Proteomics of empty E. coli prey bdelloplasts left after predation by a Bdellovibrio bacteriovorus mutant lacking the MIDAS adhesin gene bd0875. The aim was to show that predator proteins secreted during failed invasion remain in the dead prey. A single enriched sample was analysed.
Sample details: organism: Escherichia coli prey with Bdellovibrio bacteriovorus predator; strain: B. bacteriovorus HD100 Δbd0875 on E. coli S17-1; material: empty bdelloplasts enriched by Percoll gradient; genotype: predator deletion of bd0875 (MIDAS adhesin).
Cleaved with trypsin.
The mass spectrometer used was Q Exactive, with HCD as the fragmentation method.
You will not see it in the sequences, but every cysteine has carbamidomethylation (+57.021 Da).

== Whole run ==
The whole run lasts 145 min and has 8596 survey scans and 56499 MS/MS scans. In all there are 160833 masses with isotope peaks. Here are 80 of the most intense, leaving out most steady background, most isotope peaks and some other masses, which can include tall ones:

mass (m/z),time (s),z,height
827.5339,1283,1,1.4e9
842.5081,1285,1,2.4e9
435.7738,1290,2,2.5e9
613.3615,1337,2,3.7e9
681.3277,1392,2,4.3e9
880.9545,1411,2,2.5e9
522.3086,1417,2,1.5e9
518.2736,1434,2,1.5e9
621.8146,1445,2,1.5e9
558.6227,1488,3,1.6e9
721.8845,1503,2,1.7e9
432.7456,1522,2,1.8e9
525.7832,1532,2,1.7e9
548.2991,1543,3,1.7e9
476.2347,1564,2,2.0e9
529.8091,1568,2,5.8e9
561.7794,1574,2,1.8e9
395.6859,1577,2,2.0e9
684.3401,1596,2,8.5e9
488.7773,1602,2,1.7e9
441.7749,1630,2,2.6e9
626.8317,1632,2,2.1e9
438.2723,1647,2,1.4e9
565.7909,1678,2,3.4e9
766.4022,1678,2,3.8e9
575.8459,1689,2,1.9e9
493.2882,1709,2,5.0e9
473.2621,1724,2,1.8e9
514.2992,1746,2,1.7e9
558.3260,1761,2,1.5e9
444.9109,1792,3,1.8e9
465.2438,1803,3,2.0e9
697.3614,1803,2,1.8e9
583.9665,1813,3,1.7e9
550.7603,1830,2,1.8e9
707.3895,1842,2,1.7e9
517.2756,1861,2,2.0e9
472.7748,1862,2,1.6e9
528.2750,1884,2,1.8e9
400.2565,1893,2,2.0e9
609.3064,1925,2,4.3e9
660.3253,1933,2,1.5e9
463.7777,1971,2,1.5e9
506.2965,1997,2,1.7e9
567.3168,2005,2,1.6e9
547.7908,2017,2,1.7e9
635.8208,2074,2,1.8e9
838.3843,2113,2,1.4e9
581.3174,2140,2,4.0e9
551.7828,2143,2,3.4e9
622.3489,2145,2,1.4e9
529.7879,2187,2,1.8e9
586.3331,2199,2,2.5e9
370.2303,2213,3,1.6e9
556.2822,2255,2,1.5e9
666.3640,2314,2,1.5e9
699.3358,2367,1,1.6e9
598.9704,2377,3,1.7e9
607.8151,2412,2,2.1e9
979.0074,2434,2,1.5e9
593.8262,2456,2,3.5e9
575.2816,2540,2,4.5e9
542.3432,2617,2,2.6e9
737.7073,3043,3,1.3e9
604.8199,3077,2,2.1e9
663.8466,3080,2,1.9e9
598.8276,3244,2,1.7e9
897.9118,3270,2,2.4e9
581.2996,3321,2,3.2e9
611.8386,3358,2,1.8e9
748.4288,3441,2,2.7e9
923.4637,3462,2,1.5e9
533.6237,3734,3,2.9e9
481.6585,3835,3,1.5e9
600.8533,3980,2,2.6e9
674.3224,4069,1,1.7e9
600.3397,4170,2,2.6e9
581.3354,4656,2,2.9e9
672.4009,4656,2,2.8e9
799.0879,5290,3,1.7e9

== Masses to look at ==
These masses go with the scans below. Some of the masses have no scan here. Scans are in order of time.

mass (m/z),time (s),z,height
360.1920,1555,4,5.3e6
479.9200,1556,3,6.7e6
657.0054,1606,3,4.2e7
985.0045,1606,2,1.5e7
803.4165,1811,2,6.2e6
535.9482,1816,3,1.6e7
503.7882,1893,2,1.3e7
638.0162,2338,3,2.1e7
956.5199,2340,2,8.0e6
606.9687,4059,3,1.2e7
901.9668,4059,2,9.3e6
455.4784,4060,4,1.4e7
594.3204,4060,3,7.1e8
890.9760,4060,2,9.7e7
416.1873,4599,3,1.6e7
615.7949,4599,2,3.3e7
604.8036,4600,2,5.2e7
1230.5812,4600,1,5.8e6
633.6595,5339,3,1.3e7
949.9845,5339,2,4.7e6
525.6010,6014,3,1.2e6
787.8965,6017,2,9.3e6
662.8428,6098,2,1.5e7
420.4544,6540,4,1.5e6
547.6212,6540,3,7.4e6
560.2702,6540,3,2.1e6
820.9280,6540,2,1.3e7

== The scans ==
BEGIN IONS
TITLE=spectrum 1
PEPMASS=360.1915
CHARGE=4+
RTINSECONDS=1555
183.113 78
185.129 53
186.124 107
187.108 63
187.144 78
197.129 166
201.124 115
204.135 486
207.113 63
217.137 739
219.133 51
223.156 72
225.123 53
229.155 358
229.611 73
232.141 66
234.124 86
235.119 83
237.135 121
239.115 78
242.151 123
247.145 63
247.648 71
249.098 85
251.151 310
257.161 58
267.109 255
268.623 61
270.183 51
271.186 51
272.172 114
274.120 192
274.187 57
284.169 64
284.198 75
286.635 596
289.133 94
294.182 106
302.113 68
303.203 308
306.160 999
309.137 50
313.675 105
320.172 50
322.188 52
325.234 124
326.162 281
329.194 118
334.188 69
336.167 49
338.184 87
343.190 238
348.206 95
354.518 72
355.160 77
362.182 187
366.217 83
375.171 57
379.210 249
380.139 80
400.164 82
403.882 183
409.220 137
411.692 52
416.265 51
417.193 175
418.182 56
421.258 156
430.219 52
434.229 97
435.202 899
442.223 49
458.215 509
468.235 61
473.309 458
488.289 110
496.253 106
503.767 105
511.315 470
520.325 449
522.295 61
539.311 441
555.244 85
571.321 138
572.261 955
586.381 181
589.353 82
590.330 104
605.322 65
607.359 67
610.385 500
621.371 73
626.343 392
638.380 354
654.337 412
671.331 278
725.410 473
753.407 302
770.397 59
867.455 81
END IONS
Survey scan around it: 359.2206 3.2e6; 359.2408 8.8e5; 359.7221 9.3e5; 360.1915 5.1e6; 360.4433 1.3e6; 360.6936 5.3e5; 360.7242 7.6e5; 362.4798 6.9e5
Peak assignments: 306.160 = y2 +MR | 435.202 = y3 +E | 572.261 = y4 +H | 286.635 = y4++ | 671.331 = y5 +V | 336.167 = y5++ | 770.397 = y6 +V | 867.455 = y7 +P | 434.229 = y7++ | 605.322 = y9++ +WR | 403.882 = y9+++ | 442.223 = y10+++ +D | 289.133 = y2-NH3 | 417.193 = y3-H2O | 503.767 = y8-NH3++ | 326.162 = b5-NH3++ | 201.124 = a2 | 458.215 = int(DWR) | 539.311 = int(WRPV)
ID: IDWRPVVHEMR
Estimated probability: 0.99

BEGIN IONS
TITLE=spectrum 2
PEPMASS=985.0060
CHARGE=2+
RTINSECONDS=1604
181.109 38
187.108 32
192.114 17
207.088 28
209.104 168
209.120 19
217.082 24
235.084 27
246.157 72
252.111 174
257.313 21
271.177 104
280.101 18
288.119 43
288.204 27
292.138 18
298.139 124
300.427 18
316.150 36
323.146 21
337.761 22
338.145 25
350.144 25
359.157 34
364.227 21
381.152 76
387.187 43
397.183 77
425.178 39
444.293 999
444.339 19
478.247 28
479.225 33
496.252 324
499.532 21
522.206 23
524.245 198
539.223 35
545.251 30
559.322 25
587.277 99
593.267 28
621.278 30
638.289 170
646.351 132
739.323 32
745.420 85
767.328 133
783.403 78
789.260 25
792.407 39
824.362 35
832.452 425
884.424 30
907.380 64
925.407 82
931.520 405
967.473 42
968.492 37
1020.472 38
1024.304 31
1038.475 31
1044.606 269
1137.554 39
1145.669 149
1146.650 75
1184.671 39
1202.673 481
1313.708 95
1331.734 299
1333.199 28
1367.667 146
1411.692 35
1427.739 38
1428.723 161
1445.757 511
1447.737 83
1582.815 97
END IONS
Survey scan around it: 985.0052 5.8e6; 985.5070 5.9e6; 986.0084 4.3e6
Peak assignments: 288.204 = y2 +IR | 444.293 = y4 +GV | 559.322 = y5 +D | 646.351 = y6 +S | 745.420 = y7 +V | 832.452 = y8 +S | 931.520 = y9 +V | 1044.606 = y10 +I | 1202.673 = y12 +GT | 1445.757 = y14 +NE | 1582.815 = y15 +H | 187.108 = b2 +VS | 316.150 = b3 +E | 387.187 = b4 +A | 524.245 = b5 +H | 638.289 = b6 +N | 767.328 = b7 +E | 925.407 = b9 +GT | 1038.475 = b10 +I | 1137.554 = b11 +V | 271.177 = y2-NH3 | 1184.671 = y12-H2O | 1313.708 = y13-H2O | 1427.739 = y14-H2O | 1428.723 = y14-NH3 | 783.403 = y15-NH3++ | 298.139 = b3-H2O | 1020.472 = b10-H2O | 496.252 = a5 | 181.109 = int(AH-CO) | 209.104 = int(AH) | 217.082 = int(SE) | 252.111 = int(HN) | 288.119 = int(SEA) | 323.146 = int(AHN) | 338.145 = int(EAH) | 359.157 = int(VSDG) | 381.152 = int(HNE) | 425.178 = int(SEAH)
ID: VSEAHNEGTIVSVSDGVIR
Estimated probability: 0.99

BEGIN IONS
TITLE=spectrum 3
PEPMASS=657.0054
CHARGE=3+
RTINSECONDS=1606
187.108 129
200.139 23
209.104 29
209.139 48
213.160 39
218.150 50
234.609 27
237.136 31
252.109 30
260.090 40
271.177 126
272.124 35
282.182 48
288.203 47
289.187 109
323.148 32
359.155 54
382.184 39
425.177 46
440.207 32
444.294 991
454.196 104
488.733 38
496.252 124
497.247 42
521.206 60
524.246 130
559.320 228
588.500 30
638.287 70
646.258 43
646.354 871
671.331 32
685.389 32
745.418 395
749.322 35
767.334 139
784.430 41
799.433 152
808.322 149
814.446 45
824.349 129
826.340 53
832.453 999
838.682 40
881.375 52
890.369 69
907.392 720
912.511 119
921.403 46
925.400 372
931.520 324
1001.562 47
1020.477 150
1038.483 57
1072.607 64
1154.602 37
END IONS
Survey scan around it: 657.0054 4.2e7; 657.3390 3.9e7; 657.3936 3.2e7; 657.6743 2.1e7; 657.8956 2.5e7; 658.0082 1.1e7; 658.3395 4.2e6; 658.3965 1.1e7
Same neutral mass as scan 2, at another charge and at about the same time. Shared peaks include that scan's b10, y2, y4, y5, y6, y7, y8 and y9.
Peak assignments: 288.203 = y2 +IR | 444.294 = y4 +GV | 559.320 = y5 +D | 646.354 = y6 +S | 745.418 = y7 +V | 832.453 = y8 +S | 931.520 = y9 +V | 187.108 = b2 +VS | 524.246 = b5 +EAH | 638.287 = b6 +N | 767.334 = b7 +E | 824.349 = b8 +G | 925.400 = b9 +T | 1038.483 = b10 +I | 271.177 = y2-NH3 | 814.446 = y8-H2O | 749.322 = b7-H2O | 907.392 = b9-H2O | 454.196 = b9-H2O++ | 1020.477 = b10-H2O | 496.252 = a5 | 209.104 = int(AH) | 213.160 = int(IV) | 252.109 = int(HN) | 260.090 = int(SDG) | 272.124 = int(DGV) | 323.148 = int(AHN) | 359.155 = int(VSDG) | 425.177 = int(SEAH)
ID: VSEAHNEGTIVSVSDGVIR
Estimated probability: 0.99

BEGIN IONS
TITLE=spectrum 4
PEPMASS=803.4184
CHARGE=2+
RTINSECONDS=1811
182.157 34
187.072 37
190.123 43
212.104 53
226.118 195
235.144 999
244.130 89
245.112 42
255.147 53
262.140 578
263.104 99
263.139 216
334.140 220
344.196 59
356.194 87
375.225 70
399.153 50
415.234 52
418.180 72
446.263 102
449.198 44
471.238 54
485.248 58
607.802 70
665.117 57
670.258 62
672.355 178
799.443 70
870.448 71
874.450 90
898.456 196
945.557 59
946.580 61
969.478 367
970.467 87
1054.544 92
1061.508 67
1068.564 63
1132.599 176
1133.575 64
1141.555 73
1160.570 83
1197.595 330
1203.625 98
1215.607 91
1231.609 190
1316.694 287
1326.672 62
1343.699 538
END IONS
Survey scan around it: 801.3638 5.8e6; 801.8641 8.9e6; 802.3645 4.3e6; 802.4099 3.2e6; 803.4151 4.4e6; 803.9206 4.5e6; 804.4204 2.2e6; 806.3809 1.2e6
Peak assignments: 262.140 = y2 +DK | 375.225 = y3 +L | 446.263 = y4 +A | 945.557 = y8 | 1343.699 = y12 | 672.355 = y12++ | 263.139 = b2 +YV | 1061.508 = b9 | 1160.570 = b10 +V | 1231.609 = b11 +A | 244.130 = y2-H2O | 245.112 = y2-NH3 | 607.802 = b11-NH3++ | 235.144 = a2 | 1203.625 = a11 | 344.196 = int(PFV) | 399.153 = int(GPED) | 415.234 = int(PFVA)
ID: YVGPEDRPFVALDK
Estimated probability: 0.90

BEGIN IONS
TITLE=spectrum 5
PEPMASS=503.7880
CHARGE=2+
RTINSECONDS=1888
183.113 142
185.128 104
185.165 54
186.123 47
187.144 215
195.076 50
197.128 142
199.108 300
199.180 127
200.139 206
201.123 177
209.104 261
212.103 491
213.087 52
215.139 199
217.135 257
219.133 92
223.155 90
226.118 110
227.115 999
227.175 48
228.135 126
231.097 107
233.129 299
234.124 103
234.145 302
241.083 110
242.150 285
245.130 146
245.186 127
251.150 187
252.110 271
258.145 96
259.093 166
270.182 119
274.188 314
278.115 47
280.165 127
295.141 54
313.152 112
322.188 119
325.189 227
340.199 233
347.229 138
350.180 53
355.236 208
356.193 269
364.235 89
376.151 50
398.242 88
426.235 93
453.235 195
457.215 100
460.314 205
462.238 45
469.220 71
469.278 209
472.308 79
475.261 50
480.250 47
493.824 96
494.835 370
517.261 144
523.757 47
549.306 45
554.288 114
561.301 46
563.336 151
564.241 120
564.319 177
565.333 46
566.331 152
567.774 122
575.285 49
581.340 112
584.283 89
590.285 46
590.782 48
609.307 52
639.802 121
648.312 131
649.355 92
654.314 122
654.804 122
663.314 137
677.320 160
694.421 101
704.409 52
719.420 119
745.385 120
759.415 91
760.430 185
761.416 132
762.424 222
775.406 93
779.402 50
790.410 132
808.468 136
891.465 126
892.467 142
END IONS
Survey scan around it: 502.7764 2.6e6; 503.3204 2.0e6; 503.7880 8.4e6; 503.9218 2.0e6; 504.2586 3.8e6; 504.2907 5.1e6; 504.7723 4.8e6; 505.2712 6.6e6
Peak assignments: 227.115 = y2 +HA | 340.199 = y3 +I | 581.340 = y5 +QI | 694.421 = y6 +I | 808.468 = y7 +N | 199.108 = b2 +TP | 313.152 = b3 +N | 426.235 = b4 +I | 554.288 = b5 +Q | 209.104 = y2-H2O | 322.188 = y3-H2O | 564.319 = y5-NH3 | 295.141 = b3-H2O | 398.242 = a4
ID: TPNIQIIHA
Estimated probability: 0.99

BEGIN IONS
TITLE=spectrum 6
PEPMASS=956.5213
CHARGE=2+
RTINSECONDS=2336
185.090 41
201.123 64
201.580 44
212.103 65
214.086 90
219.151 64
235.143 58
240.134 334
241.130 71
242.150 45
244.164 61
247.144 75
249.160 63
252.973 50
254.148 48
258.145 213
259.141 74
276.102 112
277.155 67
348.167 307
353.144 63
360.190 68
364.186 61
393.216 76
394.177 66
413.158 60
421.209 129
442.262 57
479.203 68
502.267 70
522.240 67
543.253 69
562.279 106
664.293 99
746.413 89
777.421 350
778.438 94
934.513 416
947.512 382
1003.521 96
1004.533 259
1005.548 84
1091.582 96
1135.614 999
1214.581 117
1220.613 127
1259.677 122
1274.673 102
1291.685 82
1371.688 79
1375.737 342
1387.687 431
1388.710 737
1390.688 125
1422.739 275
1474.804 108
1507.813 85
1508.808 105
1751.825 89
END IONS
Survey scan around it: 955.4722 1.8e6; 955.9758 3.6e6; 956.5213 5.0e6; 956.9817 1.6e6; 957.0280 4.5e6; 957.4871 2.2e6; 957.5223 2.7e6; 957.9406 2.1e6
Peak assignments: 1135.614 = y10 | 746.413 = y13++ +VTR | 258.145 = b3 +GSL | 421.209 = b4 +Y | 777.421 = b7 +VTR | 1259.677 = b12 | 1422.739 = b13 +Y | 259.141 = y2-NH3 | 360.190 = y3-NH3 | 1274.673 = y11-NH3 | 1375.737 = y12-NH3 | 1474.804 = y13-NH3 | 240.134 = b3-H2O | 502.267 = b5-H2O | 393.216 = a4 | 947.512 = prec-H2O++ | 185.090 = int(PS) | 201.123 = int(SL) | 242.150 = int(LQ) | 249.160 = int(LY-CO) | 277.155 = int(LY) | 364.186 = int(SLY)
ID: GSLYVTRPSLQGYITTR
Estimated probability: 0.90

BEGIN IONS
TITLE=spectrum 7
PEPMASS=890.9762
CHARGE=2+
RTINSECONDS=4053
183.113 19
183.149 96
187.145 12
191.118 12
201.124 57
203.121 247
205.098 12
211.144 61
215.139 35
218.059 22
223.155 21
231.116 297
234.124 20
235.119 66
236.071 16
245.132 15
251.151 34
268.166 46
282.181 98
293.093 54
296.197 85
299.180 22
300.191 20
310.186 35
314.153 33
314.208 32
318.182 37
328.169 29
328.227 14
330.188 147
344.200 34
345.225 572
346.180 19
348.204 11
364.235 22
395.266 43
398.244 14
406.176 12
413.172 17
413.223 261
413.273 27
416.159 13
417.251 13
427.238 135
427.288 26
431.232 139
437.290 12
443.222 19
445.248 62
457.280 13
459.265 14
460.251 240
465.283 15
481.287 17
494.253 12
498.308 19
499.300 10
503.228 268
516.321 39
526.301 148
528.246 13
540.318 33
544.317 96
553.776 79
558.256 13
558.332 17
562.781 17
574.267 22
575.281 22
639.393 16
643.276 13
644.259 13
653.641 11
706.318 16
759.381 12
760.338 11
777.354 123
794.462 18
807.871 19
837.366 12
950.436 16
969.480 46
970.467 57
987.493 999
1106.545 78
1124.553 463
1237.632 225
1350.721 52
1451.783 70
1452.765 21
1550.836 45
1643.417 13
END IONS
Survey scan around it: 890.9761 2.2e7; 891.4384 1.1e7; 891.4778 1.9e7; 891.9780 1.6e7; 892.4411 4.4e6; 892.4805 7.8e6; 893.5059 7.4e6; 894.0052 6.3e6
Peak assignments: 345.225 = y3 +GLR | 460.251 = y4 +D | 575.281 = y5 +D | 706.318 = y6 +M | 777.354 = y7 +A | 987.493 = y9 +PI | 494.253 = y9++ | 1124.553 = y10 +H | 562.781 = y10++ | 1237.632 = y11 +I | 1350.721 = y12 +L | 1451.783 = y13 +T | 1550.836 = y14 +V | 231.116 = b2 +MV | 330.188 = b3 +V | 431.232 = b4 +T | 544.317 = b5 +L | 794.462 = b7 +IH | 443.222 = y4-NH3 | 558.256 = y5-NH3 | 760.338 = y7-NH3 | 969.480 = y9-H2O | 970.467 = y9-NH3 | 1106.545 = y10-H2O | 553.776 = y10-H2O++ | 413.223 = b4-H2O | 526.301 = b5-H2O | 639.393 = b6-H2O | 203.121 = a2 | 516.321 = a5 | 183.113 = int(VT-H2O) | 183.149 = int(PI-CO) | 187.145 = int(TL-CO) | 201.124 = int(VT) | 211.144 = int(PI) | 215.139 = int(TL) | 223.155 = int(IH-CO) | 235.119 = int(HP) | 251.151 = int(IH) | 282.181 = int(PIA) | 296.197 = int(VTL-H2O) | 300.191 = int(VVT) | 314.208 = int(VTL) | 348.204 = int(IHP) | 364.235 = int(LIH) | 413.273 = int(VVTL) | 465.283 = int(TLIH) | 528.246 = int(PIAMD) | 643.276 = int(PIAMDD)
ID: MVVTLIHPIAMDDGLR
Estimated probability: 0.99

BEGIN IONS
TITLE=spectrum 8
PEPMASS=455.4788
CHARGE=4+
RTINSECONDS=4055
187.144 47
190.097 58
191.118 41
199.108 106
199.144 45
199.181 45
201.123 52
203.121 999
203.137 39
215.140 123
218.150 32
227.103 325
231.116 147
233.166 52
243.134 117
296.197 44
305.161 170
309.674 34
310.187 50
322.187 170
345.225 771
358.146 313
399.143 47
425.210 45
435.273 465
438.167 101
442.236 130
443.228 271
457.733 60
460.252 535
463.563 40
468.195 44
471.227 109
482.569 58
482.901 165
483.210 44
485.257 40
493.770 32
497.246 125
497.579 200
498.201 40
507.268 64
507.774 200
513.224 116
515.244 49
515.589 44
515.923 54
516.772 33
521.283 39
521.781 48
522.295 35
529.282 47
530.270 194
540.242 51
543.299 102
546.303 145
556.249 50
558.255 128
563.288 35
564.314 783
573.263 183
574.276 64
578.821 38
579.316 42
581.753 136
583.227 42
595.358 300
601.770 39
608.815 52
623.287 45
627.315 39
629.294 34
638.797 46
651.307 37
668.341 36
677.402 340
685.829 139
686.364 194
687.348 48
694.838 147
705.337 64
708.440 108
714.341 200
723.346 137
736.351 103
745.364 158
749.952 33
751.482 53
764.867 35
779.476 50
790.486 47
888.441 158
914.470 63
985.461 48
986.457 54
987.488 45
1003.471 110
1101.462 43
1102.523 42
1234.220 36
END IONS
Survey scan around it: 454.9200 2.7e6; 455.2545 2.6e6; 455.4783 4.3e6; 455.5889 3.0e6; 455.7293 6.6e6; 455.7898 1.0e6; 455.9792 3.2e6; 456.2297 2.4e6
Compared with scan 7, the neutral mass is about 37.95 Da heavier. Shared peaks include scan 7's b2, y3 and y4. Moved by the same mass, divided by the ion's charge: that scan's y9++ to 513.224, y10++ to 581.753.
Peak assignments: 345.225 = y3 +GLR | 460.252 = y4 +D | 513.224 = y9++ | 581.753 = y10++ +H | 694.838 = y12++ +LI | 463.563 = y12+++ | 745.364 = y13++ +T | 497.246 = y13+++ | 530.270 = y14+++ +V | 563.288 = y15+++ +V | 231.116 = b2 +MV | 442.236 = y4-H2O | 443.228 = y4-NH3 | 629.294 = y11-H2O++ | 685.829 = y12-H2O++ | 736.351 = y13-H2O++ | 203.121 = a2 | 497.579 = y13+++ isotope
ID: MVVTLIHPIAMDDGLR and a calcium ion in place of two protons (+37.947 Da), position not fixed by the fragments
Estimated probability: 0.90

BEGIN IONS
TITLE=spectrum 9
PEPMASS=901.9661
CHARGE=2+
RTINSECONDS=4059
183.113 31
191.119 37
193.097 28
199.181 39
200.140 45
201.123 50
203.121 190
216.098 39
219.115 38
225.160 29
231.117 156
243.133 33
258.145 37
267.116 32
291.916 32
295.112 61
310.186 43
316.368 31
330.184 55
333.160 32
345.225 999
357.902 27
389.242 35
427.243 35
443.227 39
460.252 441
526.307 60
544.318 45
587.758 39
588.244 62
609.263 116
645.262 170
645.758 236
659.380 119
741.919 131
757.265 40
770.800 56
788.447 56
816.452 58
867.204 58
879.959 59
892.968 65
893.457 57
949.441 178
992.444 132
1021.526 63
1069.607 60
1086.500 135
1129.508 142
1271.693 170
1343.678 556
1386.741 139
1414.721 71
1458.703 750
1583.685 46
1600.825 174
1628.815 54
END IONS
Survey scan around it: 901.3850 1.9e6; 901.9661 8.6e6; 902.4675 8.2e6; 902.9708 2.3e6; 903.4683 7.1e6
Peak assignments: -
ID: not identified

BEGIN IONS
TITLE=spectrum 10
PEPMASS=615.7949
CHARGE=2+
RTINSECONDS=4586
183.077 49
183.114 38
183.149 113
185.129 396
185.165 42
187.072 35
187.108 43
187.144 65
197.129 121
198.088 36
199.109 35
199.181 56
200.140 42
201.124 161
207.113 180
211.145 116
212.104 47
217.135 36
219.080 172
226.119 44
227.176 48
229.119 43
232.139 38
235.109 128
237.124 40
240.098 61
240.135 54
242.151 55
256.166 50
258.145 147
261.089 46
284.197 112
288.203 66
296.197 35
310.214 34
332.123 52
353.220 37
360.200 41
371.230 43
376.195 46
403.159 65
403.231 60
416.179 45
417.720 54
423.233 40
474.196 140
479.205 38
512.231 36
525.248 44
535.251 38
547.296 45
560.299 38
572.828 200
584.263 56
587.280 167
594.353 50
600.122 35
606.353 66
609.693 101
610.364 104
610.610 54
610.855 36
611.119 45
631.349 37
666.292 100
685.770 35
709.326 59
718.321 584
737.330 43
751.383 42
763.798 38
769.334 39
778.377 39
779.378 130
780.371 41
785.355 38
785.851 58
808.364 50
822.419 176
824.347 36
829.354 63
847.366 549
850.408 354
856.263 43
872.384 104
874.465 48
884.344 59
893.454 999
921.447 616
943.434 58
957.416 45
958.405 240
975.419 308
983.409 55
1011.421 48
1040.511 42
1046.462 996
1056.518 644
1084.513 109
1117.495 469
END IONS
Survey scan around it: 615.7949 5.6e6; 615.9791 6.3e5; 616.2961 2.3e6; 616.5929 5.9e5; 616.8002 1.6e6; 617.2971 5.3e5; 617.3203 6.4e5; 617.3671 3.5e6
Peak assignments: 847.366 = y8 | 975.419 = y9 +Q | 1046.462 = y10 +A | 1117.495 = y11 +A | 185.129 = b2 +LA | 256.166 = b3 +A | 535.251 = b5 +QE(na) | 666.292 = b6 +M | 779.378 = b7 +L | 850.408 = b8 +A | 921.447 = b9 +A | 1084.513 = b10 +Y | 829.354 = y8-H2O | 957.416 = y9-H2O | 958.405 = y9-NH3 | 751.383 = a7 | 822.419 = a8 | 893.454 = a9 | 1056.518 = a10
ID: LAAQEMLAAYAG with a sodium ion in place of a proton (+21.982 Da); the site is not settled
Estimated probability: 0.90

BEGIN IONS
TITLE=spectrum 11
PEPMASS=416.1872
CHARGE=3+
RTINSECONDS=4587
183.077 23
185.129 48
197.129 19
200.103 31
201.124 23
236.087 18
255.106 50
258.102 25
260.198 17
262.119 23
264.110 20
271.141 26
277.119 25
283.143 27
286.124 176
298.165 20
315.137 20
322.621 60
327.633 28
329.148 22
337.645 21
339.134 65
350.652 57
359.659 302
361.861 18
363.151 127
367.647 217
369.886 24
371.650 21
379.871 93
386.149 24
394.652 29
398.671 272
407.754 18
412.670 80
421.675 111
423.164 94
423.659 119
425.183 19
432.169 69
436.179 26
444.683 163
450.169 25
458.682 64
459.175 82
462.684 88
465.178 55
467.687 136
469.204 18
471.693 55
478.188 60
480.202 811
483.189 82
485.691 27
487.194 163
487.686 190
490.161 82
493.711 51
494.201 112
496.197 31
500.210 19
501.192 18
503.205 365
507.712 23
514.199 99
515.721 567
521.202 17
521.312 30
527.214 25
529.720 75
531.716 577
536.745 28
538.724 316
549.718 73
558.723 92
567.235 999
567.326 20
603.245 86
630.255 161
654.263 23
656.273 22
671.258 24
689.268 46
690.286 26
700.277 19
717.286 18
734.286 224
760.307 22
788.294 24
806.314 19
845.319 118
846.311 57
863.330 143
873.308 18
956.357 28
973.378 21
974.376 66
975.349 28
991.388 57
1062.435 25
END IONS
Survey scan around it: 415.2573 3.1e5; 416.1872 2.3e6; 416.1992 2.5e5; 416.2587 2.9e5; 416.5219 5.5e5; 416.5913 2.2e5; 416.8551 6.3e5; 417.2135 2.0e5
Peak assignments: -
ID: not identified

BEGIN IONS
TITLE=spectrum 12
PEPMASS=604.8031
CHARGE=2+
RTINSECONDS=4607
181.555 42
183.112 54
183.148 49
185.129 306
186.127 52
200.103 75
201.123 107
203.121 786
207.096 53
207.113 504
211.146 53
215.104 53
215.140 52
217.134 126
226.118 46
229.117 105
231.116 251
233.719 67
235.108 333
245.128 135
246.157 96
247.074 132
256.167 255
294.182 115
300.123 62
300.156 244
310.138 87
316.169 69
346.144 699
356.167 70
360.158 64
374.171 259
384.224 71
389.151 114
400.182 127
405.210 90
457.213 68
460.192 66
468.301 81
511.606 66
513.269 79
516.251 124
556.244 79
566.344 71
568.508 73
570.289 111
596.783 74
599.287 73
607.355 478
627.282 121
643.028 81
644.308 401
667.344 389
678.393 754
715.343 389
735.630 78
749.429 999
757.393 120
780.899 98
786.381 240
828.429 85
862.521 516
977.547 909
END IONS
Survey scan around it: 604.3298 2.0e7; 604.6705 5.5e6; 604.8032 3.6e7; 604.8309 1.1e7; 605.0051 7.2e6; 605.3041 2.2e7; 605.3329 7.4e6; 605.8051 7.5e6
Compared with scan 10, the neutral mass is about 21.98 Da lighter. Recurring here: that scan's b2 and b3. Shifted by that mass: scan 10's b5 to 513.269, b6 to 644.308, b7 to 757.393, b8 to 828.429.
Peak assignments: 310.138 = y3 +YAG | 185.129 = b2 +LA | 256.167 = b3 +A | 384.224 = b4 +Q | 513.269 = b5 +E | 644.308 = b6 +M | 757.393 = b7 +L | 828.429 = b8 +A | 627.282 = b6-NH3
ID: LAAQEMLAAYAG
Estimated probability: 0.90

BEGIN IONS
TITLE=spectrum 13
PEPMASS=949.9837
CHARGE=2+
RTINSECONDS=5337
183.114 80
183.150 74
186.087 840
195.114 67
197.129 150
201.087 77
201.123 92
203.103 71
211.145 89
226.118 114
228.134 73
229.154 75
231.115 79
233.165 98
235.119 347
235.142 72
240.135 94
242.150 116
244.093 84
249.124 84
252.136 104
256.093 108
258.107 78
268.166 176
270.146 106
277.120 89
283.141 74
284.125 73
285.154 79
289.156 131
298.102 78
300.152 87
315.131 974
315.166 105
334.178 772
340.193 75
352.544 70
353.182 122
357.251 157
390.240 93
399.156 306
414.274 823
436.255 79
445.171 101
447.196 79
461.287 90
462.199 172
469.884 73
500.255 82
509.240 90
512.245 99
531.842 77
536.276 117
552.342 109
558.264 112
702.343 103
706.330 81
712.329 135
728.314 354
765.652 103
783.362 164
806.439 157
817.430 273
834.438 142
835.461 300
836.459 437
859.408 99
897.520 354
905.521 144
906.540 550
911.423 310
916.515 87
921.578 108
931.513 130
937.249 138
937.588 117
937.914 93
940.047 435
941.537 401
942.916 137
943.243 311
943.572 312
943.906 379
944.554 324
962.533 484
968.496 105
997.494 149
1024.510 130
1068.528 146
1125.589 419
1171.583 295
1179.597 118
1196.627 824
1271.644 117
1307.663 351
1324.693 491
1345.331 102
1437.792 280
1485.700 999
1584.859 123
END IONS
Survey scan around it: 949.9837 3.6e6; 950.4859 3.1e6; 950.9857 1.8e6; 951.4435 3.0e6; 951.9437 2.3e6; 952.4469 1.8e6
Peak assignments: 357.251 = y3 +PLK | 414.274 = y4 +G | 806.439 = y8 | 905.521 = y9 +V | 962.533 = y10 +G | 1125.589 = y11 +Y | 1196.627 = y12 +A | 1324.693 = y13 +Q | 1437.792 = y14 +L | 1584.859 = y15 +F | 186.087 = b2 +NA | 315.131 = b3 +E | 462.199 = b4 +F | 1485.700 = b14 | 1179.597 = y12-NH3 | 1307.663 = y13-NH3 | 298.102 = b3-NH3 | 445.171 = b4-NH3 | 558.264 = b5-NH3 | 228.134 = int(GVA) | 268.166 = int(GPL)
ID: NAEFLQAYGVAIADGPLK with a sodium ion in place of a proton (+21.982 Da); the site is not settled
Estimated probability: 0.90

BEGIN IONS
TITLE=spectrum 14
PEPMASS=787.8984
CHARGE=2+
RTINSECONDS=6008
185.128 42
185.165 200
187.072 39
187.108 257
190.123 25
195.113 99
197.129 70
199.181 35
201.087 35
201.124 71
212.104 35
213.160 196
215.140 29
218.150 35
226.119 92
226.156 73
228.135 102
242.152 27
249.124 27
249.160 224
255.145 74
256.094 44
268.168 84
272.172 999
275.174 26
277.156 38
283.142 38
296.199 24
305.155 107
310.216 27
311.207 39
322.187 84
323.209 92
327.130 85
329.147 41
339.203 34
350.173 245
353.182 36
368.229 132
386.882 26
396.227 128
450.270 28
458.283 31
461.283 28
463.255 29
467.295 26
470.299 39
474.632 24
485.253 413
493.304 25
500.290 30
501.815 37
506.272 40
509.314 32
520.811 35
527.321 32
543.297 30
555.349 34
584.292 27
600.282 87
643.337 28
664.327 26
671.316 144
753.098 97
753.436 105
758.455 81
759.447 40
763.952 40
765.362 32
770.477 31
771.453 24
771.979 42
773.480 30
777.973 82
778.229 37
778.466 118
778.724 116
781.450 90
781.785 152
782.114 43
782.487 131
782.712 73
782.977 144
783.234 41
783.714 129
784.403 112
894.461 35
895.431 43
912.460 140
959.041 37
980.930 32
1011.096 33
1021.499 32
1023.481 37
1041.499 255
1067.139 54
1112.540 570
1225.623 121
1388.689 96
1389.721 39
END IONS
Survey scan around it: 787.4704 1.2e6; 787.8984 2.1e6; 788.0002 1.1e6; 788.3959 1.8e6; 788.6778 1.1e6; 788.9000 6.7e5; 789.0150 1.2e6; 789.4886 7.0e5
Peak assignments: 322.187 = y2 +FR | 485.253 = y3 +Y | 600.282 = y4 +D | 671.316 = y5 +A | 784.403 = y6 +L | 912.460 = y7 +Q | 1041.499 = y8 +E | 1112.540 = y9 +A | 1225.623 = y10 +I | 1388.689 = y11 +Y | 187.108 = b2 +SV | 350.173 = b3 +Y | 463.255 = b4 +I | 895.431 = y7-NH3 | 1023.481 = y8-H2O | 329.147 = int(AEQ)
ID: SVYIAEQLADYFR
Estimated probability: 0.99

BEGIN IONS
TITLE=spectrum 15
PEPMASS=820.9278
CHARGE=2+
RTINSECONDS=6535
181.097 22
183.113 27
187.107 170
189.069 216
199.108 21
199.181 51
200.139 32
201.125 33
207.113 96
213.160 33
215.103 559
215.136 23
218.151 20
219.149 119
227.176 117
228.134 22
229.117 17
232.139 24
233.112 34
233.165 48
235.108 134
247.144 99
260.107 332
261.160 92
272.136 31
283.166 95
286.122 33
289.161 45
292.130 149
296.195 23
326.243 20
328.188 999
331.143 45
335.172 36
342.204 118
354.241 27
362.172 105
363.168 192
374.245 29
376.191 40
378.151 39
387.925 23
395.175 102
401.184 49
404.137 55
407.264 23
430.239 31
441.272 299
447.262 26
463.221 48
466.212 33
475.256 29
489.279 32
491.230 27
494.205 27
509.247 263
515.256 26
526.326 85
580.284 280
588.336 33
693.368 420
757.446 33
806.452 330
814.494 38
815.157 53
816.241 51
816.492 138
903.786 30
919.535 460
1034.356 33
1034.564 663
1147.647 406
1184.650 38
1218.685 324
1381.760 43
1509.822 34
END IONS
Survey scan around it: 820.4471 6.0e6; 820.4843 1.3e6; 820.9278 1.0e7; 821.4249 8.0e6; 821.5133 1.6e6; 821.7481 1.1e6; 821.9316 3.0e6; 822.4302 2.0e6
Peak assignments: 232.139 = y2 +GR | 289.161 = y3 +G | 509.247 = y5 +GY | 580.284 = y6 +A | 693.368 = y7 +L | 806.452 = y8 +L | 919.535 = y9 +L | 1034.564 = y10 +D | 1147.647 = y11 +I | 1218.685 = y12 +A | 1381.760 = y13 +Y | 189.069 = b2 +MG | 260.107 = b3 +A | 494.205 = b5 +YA | 272.136 = y3-NH3 | 466.212 = a5 | 199.181 = int(LL-CO) | 201.125 = int(ID-CO) | 207.113 = int(AY-CO) | 227.176 = int(LL) | 229.117 = int(ID) | 235.108 = int(AY) | 292.130 = int(GAY) | 342.204 = int(IDL) | 363.168 = int(GAYA) | 463.221 = int(YAID)
ID: MGAYAIDLLLAGYGGR
Estimated probability: 0.99

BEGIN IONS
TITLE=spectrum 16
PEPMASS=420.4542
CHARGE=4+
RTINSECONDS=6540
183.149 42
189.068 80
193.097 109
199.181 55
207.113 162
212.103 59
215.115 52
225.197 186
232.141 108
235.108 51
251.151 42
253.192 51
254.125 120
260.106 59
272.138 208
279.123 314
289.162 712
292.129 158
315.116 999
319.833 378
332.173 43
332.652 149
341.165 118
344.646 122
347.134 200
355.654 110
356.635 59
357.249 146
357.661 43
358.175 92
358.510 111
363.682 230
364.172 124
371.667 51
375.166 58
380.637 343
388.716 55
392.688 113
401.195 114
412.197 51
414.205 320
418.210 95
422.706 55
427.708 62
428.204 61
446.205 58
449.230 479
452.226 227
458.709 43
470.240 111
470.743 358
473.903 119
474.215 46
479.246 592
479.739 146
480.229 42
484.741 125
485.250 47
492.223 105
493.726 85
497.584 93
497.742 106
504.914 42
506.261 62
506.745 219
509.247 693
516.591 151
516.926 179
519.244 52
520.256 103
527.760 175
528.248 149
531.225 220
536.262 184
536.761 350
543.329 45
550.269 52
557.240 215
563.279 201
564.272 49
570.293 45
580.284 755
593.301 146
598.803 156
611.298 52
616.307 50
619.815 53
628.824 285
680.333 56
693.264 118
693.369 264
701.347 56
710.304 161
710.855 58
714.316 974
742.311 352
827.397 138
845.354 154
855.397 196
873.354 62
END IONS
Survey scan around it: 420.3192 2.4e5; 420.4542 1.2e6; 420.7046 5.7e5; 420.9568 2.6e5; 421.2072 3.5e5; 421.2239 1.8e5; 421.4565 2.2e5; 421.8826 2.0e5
Relative to scan 15, the neutral mass is about 37.95 Da heavier. Recurring here: that scan's b2, b3, y2, y3, y5, y6 and y7.
Peak assignments: 232.141 = y2 +GR | 289.162 = y3 +G | 452.226 = y4 +Y | 509.247 = y5 +G | 580.284 = y6 +A | 693.369 = y7 +L | 536.761 = y10++ +D(ca)LL | 593.301 = y11++ +I | 628.824 = y12++ +A | 189.068 = b2 +MG | 260.106 = b3 +A | 873.354 = b8 | 215.115 = y2-NH3 | 272.138 = y3-NH3 | 492.223 = y5-NH3 | 527.760 = y10-H2O++ | 528.248 = y10-NH3++ | 619.815 = y12-H2O++ | 701.347 = y13-H2O++ | 845.354 = a8 | 292.129 = int(GAY)
ID: MGAYAIDLLLAGYGGR with a calcium ion in place of two protons (+37.947 Da) (unlocalised)
Estimated probability: 0.90

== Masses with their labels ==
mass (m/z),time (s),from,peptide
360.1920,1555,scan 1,IDWRPVVHEMR
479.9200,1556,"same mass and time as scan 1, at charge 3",IDWRPVVHEMR
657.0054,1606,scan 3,VSEAHNEGTIVSVSDGVIR
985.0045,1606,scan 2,VSEAHNEGTIVSVSDGVIR
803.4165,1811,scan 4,YVGPEDRPFVALDK
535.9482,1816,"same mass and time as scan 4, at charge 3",YVGPEDRPFVALDK
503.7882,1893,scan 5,TPNIQIIHA
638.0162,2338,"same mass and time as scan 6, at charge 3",GSLYVTRPSLQGYITTR
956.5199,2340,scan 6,GSLYVTRPSLQGYITTR
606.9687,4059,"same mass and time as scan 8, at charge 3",MVVTLIHPIAMDDGLR with a calcium ion in place of two protons (+37.947 Da); the site is not settled
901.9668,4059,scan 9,not assigned
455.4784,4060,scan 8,"MVVTLIHPIAMDDGLR and a calcium ion in place of two protons (+37.947 Da), position not fixed by the fragments"
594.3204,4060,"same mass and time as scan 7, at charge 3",MVVTLIHPIAMDDGLR
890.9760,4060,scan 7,MVVTLIHPIAMDDGLR
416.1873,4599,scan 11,not assigned
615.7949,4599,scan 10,LAAQEMLAAYAG with a sodium ion in place of a proton (+21.982 Da); the site is not settled
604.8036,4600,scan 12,LAAQEMLAAYAG
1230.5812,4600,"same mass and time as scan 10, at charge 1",LAAQEMLAAYAG with a sodium ion in place of a proton (+21.982 Da) (unlocalised)
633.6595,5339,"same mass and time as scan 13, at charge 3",NAEFLQAYGVAIADGPLK + a sodium ion in place of a proton (+21.982 Da) (site open)
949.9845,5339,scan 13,NAEFLQAYGVAIADGPLK with a sodium ion in place of a proton (+21.982 Da); the site is not settled
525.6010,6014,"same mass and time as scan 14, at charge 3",SVYIAEQLADYFR
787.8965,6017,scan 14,SVYIAEQLADYFR
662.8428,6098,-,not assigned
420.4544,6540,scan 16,MGAYAIDLLLAGYGGR with a calcium ion in place of two protons (+37.947 Da); the site is not settled
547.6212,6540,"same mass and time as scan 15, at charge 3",MGAYAIDLLLAGYGGR
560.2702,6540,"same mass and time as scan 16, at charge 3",MGAYAIDLLLAGYGGR + a calcium ion in place of two protons (+37.947 Da) (site open)
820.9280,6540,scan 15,MGAYAIDLLLAGYGGR